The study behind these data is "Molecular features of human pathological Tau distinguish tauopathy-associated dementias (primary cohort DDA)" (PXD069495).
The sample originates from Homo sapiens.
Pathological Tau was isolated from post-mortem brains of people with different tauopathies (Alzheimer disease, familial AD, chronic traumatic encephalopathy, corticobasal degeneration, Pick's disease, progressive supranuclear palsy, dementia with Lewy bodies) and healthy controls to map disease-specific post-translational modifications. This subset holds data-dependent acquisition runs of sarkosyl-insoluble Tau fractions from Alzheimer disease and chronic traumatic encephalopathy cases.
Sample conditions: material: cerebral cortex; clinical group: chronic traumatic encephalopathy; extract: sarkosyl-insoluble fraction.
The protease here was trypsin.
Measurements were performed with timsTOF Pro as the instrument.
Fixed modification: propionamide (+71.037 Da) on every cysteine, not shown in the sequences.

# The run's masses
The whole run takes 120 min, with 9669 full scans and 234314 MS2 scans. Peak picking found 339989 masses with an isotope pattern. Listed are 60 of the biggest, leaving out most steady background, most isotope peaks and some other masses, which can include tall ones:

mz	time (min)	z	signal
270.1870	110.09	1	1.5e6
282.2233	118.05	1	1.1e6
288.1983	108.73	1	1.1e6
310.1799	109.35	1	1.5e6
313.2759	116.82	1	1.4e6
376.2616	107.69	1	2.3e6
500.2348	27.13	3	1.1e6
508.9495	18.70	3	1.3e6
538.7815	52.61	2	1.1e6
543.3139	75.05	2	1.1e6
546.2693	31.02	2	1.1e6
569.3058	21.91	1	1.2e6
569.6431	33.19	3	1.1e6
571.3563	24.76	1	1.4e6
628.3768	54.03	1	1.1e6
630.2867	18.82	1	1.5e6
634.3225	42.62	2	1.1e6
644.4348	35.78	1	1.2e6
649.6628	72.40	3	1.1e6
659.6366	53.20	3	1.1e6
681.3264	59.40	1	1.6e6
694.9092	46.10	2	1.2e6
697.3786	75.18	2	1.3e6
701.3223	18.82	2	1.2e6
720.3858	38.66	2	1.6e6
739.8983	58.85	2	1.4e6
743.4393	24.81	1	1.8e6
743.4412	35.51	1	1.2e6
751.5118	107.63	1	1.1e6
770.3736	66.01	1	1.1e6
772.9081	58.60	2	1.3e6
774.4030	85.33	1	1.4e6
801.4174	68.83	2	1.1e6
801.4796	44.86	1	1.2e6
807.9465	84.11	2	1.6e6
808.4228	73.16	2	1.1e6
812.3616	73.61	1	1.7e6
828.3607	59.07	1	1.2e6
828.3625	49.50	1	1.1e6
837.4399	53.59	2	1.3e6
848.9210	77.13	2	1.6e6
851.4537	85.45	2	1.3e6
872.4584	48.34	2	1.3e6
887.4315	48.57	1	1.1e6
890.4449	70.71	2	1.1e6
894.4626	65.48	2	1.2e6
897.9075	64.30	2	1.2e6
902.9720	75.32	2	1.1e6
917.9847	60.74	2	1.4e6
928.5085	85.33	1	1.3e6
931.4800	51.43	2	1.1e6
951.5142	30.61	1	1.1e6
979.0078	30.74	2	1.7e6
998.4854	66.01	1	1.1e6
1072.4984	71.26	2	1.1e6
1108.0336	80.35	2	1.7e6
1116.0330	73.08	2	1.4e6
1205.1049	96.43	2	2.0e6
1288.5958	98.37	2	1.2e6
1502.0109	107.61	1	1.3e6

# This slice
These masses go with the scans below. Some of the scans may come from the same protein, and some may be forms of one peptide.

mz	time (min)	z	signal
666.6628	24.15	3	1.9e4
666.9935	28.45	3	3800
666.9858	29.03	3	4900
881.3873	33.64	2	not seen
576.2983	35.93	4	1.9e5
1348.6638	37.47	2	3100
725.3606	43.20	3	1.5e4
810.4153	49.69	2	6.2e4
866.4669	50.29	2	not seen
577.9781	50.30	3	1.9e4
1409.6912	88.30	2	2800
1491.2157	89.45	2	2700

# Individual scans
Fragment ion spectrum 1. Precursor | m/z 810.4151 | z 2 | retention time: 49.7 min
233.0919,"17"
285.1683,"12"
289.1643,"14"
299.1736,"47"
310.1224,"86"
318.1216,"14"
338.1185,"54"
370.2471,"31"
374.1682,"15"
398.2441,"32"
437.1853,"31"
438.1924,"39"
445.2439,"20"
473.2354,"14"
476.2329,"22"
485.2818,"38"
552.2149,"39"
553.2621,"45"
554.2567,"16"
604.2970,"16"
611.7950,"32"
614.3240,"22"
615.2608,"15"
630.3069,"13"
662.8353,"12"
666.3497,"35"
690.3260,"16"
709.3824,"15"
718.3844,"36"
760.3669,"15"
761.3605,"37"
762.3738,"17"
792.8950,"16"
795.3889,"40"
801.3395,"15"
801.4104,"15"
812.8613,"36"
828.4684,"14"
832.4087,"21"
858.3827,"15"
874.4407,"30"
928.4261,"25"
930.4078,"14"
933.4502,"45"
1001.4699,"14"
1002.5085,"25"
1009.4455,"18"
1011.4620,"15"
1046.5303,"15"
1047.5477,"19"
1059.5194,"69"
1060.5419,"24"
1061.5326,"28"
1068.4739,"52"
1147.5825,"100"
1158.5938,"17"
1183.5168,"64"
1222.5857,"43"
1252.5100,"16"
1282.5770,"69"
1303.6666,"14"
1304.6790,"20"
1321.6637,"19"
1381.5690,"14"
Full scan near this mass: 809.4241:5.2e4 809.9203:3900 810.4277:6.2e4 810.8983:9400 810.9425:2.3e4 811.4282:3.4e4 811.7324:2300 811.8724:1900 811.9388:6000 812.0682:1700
Top candidate: unknown

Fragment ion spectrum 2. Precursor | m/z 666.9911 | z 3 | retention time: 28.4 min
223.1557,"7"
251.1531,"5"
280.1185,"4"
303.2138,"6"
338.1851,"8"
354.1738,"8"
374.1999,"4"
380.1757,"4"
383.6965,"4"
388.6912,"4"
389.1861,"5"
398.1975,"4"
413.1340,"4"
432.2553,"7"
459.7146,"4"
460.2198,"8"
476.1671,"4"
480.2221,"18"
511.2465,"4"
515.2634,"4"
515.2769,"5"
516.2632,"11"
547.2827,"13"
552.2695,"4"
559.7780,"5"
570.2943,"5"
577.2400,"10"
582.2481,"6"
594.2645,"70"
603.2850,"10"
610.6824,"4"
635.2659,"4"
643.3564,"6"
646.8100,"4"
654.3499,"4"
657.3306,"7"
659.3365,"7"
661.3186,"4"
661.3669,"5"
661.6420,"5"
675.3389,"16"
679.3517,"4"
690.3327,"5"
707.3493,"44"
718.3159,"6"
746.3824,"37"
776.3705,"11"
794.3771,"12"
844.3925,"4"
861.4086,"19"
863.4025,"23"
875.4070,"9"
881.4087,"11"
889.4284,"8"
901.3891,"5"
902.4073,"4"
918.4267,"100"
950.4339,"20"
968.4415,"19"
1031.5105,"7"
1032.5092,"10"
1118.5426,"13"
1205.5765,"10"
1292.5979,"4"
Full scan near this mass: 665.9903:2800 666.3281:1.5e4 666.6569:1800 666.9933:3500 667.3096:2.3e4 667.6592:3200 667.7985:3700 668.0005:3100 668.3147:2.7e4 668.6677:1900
Top candidate: HIN[+0.9840]NNLSSSLGDAQDEKR
Certainty: 0.50
Not ruled out: HINN[+0.9840]NLSSSLGDAQDEKR, probability 0.45
The fragments leave the site open.
Peak labels for the first candidate:
m/z 223.1557: a(2)
m/z 251.1531: b(2)
m/z 303.2138: y(2)
m/z 338.1851: a(3)
m/z 354.1738: b(6)²⁺
m/z 388.6912: b(7)-H2O²⁺
m/z 389.1861: b(7)-NH3²⁺
m/z 432.2553: y(3)
m/z 459.7146: y(8)²⁺
m/z 480.2221: b(4)
m/z 516.2632: y(9)²⁺
m/z 547.2827: y(4)
m/z 559.7780: y(10)²⁺
m/z 577.2400: b(5)-NH3
m/z 594.2645: b(5)
m/z 603.2850: y(11)²⁺
m/z 646.8100: y(12)²⁺
m/z 657.3306: y(5)-H2O
m/z 661.3186: precursor-NH3³⁺
m/z 675.3389: y(5)
m/z 679.3517: a(6)
m/z 690.3327: b(6)-NH3
m/z 707.3493: b(6)
m/z 718.3159: b(14)-NH3²⁺
m/z 746.3824: y(6)
m/z 776.3705: b(7)-H2O
m/z 794.3771: b(7)
m/z 844.3925: y(7)-NH3
m/z 861.4086: y(7)
m/z 863.4025: b(8)-H2O
m/z 881.4087: b(8)
m/z 901.3891: y(8)-NH3
m/z 918.4267: y(8)
m/z 950.4339: b(9)-H2O
m/z 968.4415: b(9)
m/z 1031.5105: y(9)
m/z 1118.5426: y(10)
m/z 1205.5765: y(11)
m/z 1292.5979: y(12)

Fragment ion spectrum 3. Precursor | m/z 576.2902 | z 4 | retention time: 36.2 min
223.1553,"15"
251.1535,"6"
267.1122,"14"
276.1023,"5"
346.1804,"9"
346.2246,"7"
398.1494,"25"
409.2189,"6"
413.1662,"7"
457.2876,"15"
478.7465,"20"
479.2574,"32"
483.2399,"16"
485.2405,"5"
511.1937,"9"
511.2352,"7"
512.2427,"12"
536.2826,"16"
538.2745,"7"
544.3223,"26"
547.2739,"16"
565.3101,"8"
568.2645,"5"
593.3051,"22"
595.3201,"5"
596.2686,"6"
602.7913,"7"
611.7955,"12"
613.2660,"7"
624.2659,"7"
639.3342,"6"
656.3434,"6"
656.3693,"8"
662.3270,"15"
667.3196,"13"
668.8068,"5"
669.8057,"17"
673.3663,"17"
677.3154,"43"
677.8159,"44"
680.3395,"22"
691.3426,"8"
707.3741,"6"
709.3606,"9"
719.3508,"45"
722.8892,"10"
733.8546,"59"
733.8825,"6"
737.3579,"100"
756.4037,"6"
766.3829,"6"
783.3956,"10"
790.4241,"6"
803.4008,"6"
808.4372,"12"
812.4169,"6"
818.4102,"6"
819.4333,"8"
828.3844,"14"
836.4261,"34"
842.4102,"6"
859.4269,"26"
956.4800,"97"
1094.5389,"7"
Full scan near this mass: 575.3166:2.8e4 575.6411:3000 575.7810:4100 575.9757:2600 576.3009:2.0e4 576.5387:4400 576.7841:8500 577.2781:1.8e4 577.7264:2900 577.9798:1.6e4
Top candidate: HILDGGSGVIMEHPGEESPGRK
Certainty: 0.99
Peak labels:
m/z 223.1553: a(2)
m/z 251.1535: b(2)
m/z 346.2246: b(3)-H2O
m/z 398.1494: int MEH
m/z 413.1662: int PGEE
m/z 457.2876: y(4)
m/z 478.7465: y(9)²⁺
m/z 479.2574: b(4)
m/z 511.2352: int IMEH
m/z 536.2826: b(5)
m/z 538.2745: y(10)-H2O²⁺
m/z 544.3223: y(5)
m/z 547.2739: y(10)²⁺
m/z 565.3101: a(6)
m/z 593.3051: b(6)
m/z 602.7913: y(11)-H2O²⁺
m/z 611.7955: y(11)²⁺
m/z 656.3434: y(6)-NH3
m/z 662.3270: b(7)-H2O
m/z 667.3196: b(20)³⁺
m/z 668.8068: y(12)-NH3²⁺
m/z 673.3663: y(6)
m/z 677.3154: y(12)²⁺
m/z 677.8159: y(12)²⁺+i
m/z 680.3395: b(7)
m/z 709.3606: a(8)
m/z 719.3508: b(21)³⁺
m/z 733.8546: y(13)²⁺
m/z 737.3579: b(8)
m/z 783.3956: y(14)²⁺
m/z 803.4008: y(15)-NH3²⁺
m/z 808.4372: a(9)
m/z 818.4102: b(9)-H2O
m/z 836.4261: b(9)
m/z 842.4102: y(8)-NH3
m/z 859.4269: y(8)
m/z 956.4800: y(9)

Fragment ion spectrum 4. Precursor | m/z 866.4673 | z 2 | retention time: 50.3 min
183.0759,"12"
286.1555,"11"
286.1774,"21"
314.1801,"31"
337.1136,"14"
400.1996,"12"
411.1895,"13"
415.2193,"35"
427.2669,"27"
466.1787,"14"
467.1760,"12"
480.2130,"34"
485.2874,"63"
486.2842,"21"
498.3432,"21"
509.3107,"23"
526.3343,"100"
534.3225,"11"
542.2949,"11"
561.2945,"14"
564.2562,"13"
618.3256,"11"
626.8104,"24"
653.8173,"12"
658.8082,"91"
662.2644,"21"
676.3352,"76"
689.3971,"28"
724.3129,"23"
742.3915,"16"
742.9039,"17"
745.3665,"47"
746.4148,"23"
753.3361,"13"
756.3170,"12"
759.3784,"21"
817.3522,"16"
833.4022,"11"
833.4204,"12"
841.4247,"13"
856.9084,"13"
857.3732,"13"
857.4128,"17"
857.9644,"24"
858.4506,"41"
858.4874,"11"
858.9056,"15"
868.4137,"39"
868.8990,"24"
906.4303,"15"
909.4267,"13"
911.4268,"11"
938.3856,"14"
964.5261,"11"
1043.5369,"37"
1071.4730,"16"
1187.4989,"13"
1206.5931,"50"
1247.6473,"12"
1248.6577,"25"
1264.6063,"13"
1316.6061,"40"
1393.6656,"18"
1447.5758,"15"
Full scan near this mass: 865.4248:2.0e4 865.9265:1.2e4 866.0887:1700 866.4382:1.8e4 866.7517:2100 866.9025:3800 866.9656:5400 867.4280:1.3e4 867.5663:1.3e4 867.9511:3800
Top candidate: KGQLVYGQLMEPVNR
Certainty: 0.99
Peak labels:
m/z 314.1801: b(3)
m/z 427.2669: b(4)
m/z 485.2874: y(4)
m/z 498.3432: a(5)
m/z 509.3107: b(5)-NH3
m/z 526.3343: b(5)
m/z 689.3971: b(6)
m/z 745.3665: y(6)
m/z 746.4148: b(7)
m/z 841.4247: y(7)-NH3
m/z 858.4506: y(7)
m/z 1043.5369: y(9)
m/z 1206.5931: y(10)
m/z 1247.6473: b(11)

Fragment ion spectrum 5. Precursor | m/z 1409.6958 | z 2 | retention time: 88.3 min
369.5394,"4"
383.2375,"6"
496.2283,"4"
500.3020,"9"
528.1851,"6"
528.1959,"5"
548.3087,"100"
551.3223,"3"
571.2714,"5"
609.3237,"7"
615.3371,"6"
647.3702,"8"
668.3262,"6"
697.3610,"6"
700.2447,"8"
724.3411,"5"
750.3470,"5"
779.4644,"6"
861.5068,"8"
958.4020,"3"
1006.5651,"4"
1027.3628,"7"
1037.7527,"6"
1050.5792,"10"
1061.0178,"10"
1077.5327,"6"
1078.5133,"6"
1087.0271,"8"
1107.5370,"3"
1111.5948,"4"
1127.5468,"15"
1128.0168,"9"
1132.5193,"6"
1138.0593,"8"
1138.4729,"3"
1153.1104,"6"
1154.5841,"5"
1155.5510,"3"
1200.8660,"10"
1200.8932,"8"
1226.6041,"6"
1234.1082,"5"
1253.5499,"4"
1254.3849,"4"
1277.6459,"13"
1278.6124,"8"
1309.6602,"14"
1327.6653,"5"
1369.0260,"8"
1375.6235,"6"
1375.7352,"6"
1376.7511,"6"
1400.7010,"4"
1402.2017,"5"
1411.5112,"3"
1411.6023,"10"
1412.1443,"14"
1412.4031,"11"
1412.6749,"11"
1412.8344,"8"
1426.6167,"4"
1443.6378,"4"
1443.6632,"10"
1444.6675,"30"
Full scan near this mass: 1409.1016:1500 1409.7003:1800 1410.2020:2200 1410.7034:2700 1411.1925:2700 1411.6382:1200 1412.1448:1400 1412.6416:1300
Top candidate: QLEEAEEERTEVPGATSTLTVPVSVF
Certainty: 0.75
Not ruled out: other, probability 0.25
Peak labels:
m/z 548.3087: y(5)
m/z 571.2714: b(5)
m/z 647.3702: y(6)
m/z 861.5068: y(8)
m/z 958.4020: b(8)
m/z 1077.5327: b(20)-H2O²⁺
m/z 1127.5468: b(21)-NH3²⁺
m/z 1234.1082: b(23)²⁺
m/z 1277.6459: b(24)²⁺
m/z 1375.7352: y(14)
m/z 1400.7010: precursor-H2O²⁺
m/z 1426.6167: b(12)-NH3
m/z 1443.6632: b(12)

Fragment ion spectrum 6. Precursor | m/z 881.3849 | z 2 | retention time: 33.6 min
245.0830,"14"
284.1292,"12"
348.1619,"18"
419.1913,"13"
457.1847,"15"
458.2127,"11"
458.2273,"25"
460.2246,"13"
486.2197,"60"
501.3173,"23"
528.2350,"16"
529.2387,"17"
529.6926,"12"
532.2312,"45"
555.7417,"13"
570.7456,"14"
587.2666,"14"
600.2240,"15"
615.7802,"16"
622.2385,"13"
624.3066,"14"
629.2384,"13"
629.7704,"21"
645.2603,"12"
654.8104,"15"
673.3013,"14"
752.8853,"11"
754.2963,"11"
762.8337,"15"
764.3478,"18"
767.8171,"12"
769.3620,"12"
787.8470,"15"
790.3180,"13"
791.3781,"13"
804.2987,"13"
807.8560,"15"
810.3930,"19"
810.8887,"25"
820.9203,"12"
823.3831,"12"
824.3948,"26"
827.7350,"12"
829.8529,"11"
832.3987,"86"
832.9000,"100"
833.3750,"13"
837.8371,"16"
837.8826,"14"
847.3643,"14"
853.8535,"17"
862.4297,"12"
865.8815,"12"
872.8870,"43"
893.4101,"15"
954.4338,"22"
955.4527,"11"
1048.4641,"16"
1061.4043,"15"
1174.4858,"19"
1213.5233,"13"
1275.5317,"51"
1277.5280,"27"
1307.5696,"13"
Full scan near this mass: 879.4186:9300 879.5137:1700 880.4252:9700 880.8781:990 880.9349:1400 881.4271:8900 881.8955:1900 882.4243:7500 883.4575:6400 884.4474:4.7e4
Top candidate: STVEDFEANTS[+79.9663]PTKR
Certainty: 0.45
Not ruled out: STVEDFEANT[+79.9663]SPTKR, probability 0.05; other, probability 0.50
The fragments leave the site open.
Peak labels for the first candidate:
m/z 501.3173: y(4)
m/z 532.2312: b(5)
m/z 615.7802: y(10)²⁺
m/z 624.3066: y(11)-H3PO4²⁺
m/z 673.3013: y(11)²⁺
m/z 769.3620: y(6)
m/z 790.3180: b(7)-H2O
m/z 832.3987: precursor-H3PO4²⁺
m/z 832.9000: precursor-H3PO4²⁺+i
m/z 837.8826: y(14)²⁺
m/z 872.8870: precursor-NH3²⁺
m/z 954.4338: y(8)
m/z 1213.5233: y(10)-NH3

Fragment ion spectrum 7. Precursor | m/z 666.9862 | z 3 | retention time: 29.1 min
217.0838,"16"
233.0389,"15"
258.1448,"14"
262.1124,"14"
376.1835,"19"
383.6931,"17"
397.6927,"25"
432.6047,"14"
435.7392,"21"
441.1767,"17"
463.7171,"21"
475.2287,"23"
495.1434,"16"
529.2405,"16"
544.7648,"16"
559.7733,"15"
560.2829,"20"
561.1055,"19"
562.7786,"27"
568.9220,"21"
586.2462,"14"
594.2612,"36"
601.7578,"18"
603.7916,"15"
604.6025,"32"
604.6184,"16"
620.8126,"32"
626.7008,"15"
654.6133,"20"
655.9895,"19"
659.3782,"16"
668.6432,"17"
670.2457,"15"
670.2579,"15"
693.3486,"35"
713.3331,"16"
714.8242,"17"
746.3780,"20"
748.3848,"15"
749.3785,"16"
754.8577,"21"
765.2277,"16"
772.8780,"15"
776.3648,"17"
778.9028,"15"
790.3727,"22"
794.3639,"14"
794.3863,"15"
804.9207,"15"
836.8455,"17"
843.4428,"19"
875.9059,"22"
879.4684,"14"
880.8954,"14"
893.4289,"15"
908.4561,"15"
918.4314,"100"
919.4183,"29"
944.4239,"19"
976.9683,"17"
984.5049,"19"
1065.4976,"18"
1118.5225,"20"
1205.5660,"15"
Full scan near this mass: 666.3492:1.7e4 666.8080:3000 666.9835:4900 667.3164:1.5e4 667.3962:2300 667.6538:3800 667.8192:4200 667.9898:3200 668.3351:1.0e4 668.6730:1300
Top candidate: HINNN[+0.9840]LSSSLGDAQDEKR
Certainty: 0.25
Not ruled out: HIN[+0.9840]NNLSSSLGDAQDEKR, probability 0.10; HINN[+0.9840]NLSSSLGDAQDEKR, probability 0.05; other, probability 0.60
The fragments leave the site open.
Peak labels for the first candidate:
m/z 258.1448: int SLG
m/z 397.6927: b(7)²⁺
m/z 559.7733: y(10)²⁺
m/z 594.2612: b(5)
m/z 746.3780: y(6)
m/z 776.3648: b(7)-H2O
m/z 794.3863: b(7)
m/z 918.4314: y(8)
m/z 1118.5225: y(10)
m/z 1205.5660: y(11)

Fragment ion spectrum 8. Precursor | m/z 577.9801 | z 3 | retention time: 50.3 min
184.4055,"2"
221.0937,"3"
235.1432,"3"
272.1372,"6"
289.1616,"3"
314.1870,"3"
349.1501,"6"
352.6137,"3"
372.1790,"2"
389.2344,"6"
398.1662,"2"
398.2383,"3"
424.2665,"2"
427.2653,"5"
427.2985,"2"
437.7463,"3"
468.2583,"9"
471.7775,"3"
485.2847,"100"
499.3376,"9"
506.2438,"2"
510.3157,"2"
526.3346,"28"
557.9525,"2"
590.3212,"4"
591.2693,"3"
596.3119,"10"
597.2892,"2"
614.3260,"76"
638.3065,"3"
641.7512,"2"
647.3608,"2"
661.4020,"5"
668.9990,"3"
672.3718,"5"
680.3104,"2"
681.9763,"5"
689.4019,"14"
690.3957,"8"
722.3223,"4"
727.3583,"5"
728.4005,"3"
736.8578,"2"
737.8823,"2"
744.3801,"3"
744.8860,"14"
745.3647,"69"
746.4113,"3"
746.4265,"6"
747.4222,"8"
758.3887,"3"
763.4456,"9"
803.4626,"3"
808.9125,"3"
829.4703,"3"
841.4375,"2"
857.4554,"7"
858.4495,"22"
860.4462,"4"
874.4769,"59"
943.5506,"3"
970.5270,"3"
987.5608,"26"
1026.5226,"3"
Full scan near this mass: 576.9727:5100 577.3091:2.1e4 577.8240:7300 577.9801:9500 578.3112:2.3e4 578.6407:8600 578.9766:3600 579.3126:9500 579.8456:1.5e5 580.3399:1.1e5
Same neutral mass as scan 4, in a different charge state and at about the same time. Recurring here: scan 4's b(4), b(5), b(6), b(7), y(4), y(6) and y(7).
Top candidate: KGQLVYGQLMEPVNR
Certainty: 0.99
Peak labels:
m/z 221.0937: int YG
m/z 272.1372: y(2)-NH3
m/z 289.1616: y(2)
m/z 349.1501: int YGQ
m/z 398.2383: int GQLV
m/z 427.2653: b(4)
m/z 437.7463: b(8)²⁺
m/z 468.2583: y(4)-NH3
m/z 485.2847: y(4)
m/z 526.3346: b(5)
m/z 596.3119: y(5)-H2O
m/z 614.3260: y(5)
m/z 661.4020: a(6)
m/z 672.3718: b(6)-NH3
m/z 689.4019: b(6)
m/z 727.3583: y(6)-H2O
m/z 728.4005: b(7)-H2O
m/z 745.3647: y(6)
m/z 746.4265: b(7)
m/z 857.4554: b(8)-NH3
m/z 858.4495: y(7)
m/z 874.4769: b(8)
m/z 970.5270: b(9)-NH3
m/z 987.5608: b(9)

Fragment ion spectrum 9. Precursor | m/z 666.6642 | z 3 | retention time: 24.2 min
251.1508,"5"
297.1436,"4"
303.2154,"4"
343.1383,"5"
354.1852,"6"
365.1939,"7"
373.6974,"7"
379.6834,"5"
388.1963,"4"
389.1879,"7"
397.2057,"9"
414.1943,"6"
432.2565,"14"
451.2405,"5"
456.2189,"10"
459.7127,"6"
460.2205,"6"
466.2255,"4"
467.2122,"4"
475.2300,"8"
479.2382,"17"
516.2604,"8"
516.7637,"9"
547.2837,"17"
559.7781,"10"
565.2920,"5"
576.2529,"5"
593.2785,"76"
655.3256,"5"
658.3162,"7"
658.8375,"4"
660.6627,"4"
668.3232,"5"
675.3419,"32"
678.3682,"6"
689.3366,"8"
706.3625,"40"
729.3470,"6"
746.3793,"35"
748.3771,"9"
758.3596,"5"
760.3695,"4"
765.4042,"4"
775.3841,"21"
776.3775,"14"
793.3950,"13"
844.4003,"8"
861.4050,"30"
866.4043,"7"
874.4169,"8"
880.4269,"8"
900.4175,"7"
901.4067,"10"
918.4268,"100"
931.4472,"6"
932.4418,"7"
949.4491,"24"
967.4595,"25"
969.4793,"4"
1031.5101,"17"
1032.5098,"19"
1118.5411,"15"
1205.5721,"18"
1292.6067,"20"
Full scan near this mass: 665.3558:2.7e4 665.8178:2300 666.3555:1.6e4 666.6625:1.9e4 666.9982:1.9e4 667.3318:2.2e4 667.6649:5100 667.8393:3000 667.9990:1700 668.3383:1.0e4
Top candidate: HINNNLSSSLGDAQDEKR
Certainty: 0.99
Peak labels:
m/z 251.1508: b(2)
m/z 297.1436: b(5)²⁺
m/z 303.2154: y(2)
m/z 343.1383: int NNN
m/z 365.1939: b(3)
m/z 373.6974: y(6)²⁺
m/z 388.1963: b(7)-H2O²⁺
m/z 397.2057: b(7)²⁺
m/z 432.2565: y(3)
m/z 451.2405: a(4)
m/z 456.2189: int INNN
m/z 459.7127: y(8)²⁺
m/z 475.2300: b(9)-H2O²⁺
m/z 479.2382: b(4)
m/z 516.2604: y(9)²⁺
m/z 516.7637: y(9)²⁺+i
m/z 547.2837: y(4)
m/z 559.7781: y(10)²⁺
m/z 576.2529: b(5)-NH3
m/z 593.2785: b(5)
m/z 658.3162: y(5)-NH3
m/z 660.6627: precursor-H2O³⁺
m/z 675.3419: y(5)
m/z 678.3682: a(6)
m/z 689.3366: b(6)-NH3
m/z 706.3625: b(6)
m/z 729.3470: y(6)-NH3
m/z 746.3793: y(6)
m/z 760.3695: y(14)²⁺
m/z 765.4042: a(7)
m/z 775.3841: b(7)-H2O
m/z 793.3950: b(7)
m/z 861.4050: y(7)
m/z 874.4169: y(16)²⁺
m/z 880.4269: b(8)
m/z 900.4175: y(8)-H2O
m/z 901.4067: y(8)-NH3
m/z 918.4268: y(8)
m/z 949.4491: b(9)-H2O
m/z 967.4595: b(9)
m/z 1031.5101: y(9)
m/z 1032.5098: y(9)+i
m/z 1118.5411: y(10)
m/z 1205.5721: y(11)
m/z 1292.6067: y(12)

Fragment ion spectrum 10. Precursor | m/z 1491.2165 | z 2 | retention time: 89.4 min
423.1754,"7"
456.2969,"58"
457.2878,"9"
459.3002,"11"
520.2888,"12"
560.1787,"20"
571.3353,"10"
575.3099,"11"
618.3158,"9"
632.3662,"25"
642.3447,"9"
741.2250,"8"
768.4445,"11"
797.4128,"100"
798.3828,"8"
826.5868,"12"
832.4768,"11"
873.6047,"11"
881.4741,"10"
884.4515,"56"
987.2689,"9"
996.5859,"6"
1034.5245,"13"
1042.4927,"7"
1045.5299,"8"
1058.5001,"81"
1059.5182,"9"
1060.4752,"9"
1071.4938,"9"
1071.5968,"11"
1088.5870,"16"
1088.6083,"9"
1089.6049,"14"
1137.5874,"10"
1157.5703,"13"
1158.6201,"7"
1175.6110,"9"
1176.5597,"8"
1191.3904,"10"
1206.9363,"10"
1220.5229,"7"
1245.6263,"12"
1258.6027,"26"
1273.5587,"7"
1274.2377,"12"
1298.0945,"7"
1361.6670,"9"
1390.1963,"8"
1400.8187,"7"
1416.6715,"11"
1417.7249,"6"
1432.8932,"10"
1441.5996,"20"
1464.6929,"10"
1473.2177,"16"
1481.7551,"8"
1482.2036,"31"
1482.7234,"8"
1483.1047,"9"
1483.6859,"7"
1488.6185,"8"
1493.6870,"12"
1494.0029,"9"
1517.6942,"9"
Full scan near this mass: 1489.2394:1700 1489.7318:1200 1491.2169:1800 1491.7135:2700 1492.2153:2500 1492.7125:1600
Top candidate: ILYLEDLDLSSSESGTTVCSPEDPALR
Certainty: 0.90
Peak labels:
m/z 456.2969: y(4)
m/z 632.3662: b(5)
m/z 797.4128: y(7)
m/z 884.4515: y(8)
m/z 1058.5001: y(9)
m/z 1088.5870: b(9)
m/z 1157.5703: y(10)
m/z 1175.6110: b(10)
m/z 1258.6027: y(11)
m/z 1416.6715: y(13)
m/z 1482.2036: precursor-H2O²⁺
m/z 1482.7234: precursor-NH3²⁺

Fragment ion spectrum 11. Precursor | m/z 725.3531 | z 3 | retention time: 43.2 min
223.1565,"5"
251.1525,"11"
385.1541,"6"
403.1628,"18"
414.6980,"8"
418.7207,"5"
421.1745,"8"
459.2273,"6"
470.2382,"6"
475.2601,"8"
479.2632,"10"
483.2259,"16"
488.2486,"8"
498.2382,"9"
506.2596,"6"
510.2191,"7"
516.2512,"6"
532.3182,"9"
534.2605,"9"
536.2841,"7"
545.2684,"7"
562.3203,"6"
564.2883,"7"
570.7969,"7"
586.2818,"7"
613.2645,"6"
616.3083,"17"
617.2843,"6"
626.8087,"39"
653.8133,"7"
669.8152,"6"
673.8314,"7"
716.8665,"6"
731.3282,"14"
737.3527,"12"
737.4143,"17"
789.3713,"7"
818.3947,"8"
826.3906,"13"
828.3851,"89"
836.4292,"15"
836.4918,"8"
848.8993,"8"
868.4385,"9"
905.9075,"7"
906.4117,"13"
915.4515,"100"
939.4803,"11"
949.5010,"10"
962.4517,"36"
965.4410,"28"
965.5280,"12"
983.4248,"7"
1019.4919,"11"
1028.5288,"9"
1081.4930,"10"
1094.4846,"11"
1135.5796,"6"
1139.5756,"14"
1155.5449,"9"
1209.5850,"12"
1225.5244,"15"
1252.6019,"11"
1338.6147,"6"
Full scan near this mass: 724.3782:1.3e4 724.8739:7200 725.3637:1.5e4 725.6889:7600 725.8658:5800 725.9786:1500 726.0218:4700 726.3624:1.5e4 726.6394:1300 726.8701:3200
Against scan 3, this peptide measures about 128.09 Da lighter. The peaks in common include that scan's b(2), b(4), b(5), b(8) and b(9). Shifted by that mass, divided by the ion's charge: scan 3's y(6) to 545.2684 (y(5) here), y(8) to 731.3282 (y(7) here), y(9) to 828.3851 (y(8) here), y(9)²⁺ to 414.6980 (y(8)²⁺ here), y(10)²⁺ to 483.2259 (y(9)²⁺ here).
Top candidate: HILDGGSGVIMEHPGEESPGR
Certainty: 0.99
Peak labels:
m/z 223.1565: a(2)
m/z 251.1525: b(2)
m/z 414.6980: y(8)²⁺
m/z 418.7207: b(9)²⁺
m/z 475.2601: b(10)²⁺
m/z 479.2632: b(4)
m/z 483.2259: y(9)²⁺
m/z 536.2841: b(5)
m/z 545.2684: y(5)
m/z 613.2645: y(11)²⁺
m/z 669.8152: y(12)²⁺
m/z 673.8314: b(13)²⁺
m/z 731.3282: y(7)
m/z 737.3527: b(8)
m/z 828.3851: y(8)
m/z 836.4292: b(9)
m/z 905.9075: y(18)²⁺
m/z 906.4117: y(18)²⁺+i
m/z 949.5010: b(10)
m/z 962.4517: y(19)²⁺
m/z 965.4410: y(9)
m/z 1094.4846: y(10)
m/z 1209.5850: b(12)
m/z 1225.5244: y(11)
m/z 1338.6147: y(12)
Likely interfering peptide: EFGSLPTTPSEQR (2+), giving b(4) 421.1745, b(5) 534.2605, y(5) 616.3083, y(8) 915.4515

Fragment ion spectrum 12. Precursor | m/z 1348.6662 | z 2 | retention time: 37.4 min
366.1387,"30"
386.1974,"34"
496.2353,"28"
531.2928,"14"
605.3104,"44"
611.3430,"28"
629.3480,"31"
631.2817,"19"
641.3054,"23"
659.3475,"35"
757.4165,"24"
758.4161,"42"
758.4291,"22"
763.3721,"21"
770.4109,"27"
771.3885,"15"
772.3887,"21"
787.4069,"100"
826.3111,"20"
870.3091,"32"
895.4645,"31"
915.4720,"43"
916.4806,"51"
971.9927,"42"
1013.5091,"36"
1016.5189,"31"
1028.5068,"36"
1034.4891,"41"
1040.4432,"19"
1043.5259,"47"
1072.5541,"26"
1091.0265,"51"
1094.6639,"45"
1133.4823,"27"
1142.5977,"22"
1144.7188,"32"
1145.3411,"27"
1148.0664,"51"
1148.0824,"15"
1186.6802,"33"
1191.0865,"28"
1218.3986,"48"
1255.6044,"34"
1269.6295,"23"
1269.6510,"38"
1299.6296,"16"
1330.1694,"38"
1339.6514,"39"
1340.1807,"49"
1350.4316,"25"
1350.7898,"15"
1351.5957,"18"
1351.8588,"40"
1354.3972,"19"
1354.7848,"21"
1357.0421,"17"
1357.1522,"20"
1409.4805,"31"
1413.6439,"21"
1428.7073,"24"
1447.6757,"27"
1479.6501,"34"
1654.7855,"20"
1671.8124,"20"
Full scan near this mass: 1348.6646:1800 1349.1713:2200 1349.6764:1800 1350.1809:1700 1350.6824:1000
Top candidate: SDLSLIQQQQQQQQQQQQQQKQ
Certainty: 0.99
Peak labels:
m/z 386.1974: y(3)-NH3
m/z 531.2928: y(4)
m/z 611.3430: b(6)-H2O
m/z 629.3480: b(6)
m/z 659.3475: y(5)
m/z 757.4165: b(7)
m/z 787.4069: y(6)
m/z 915.4720: y(7)
m/z 1013.5091: b(9)
m/z 1034.4891: y(16)²⁺
m/z 1043.5259: y(8)
m/z 1091.0265: y(17)²⁺
m/z 1191.0865: y(19)²⁺
m/z 1269.6510: b(11)
m/z 1299.6296: y(10)
m/z 1339.6514: precursor-H2O²⁺
m/z 1340.1807: precursor-NH3²⁺

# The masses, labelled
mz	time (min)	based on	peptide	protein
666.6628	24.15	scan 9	HINNNLSSSLGDAQDEKR	FAM171B
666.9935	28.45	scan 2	HIN[+0.9840]NNLSSSLGDAQDEKR (site uncertain)	FAM171B
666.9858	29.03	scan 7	HINNN[+0.9840]LSSSLGDAQDEKR (only a guess)	FAM171B, if the peptide is right
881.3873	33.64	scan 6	STVEDFEANTS[+79.9663]PTKR (only a guess)	FAM171B, if the peptide is right
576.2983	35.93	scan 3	HILDGGSGVIMEHPGEESPGRK	FAM171B
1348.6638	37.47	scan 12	SDLSLIQQQQQQQQQQQQQQKQ	FAM171B
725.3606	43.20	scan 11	HILDGGSGVIMEHPGEESPGR	FAM171B
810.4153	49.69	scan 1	unknown	-
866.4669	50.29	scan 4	KGQLVYGQLMEPVNR	FAM171B
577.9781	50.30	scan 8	KGQLVYGQLMEPVNR	FAM171B
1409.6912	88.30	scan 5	QLEEAEEERTEVPGATSTLTVPVSVF (uncertain)	FAM171B, if the peptide is right
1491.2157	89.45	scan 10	ILYLEDLDLSSSESGTTVCSPEDPALR	FAM171B

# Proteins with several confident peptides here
- Scans 2, 3, 4, 8, 9, 10, 11 and 12: 6 peptides of Protein FAM171B (FAM171B, Q6P995). These scans cover residues 37-58, 496-513, 565-579 and 735-783 of its 826 residues. Scans 5, 6 and 7 may belong here too.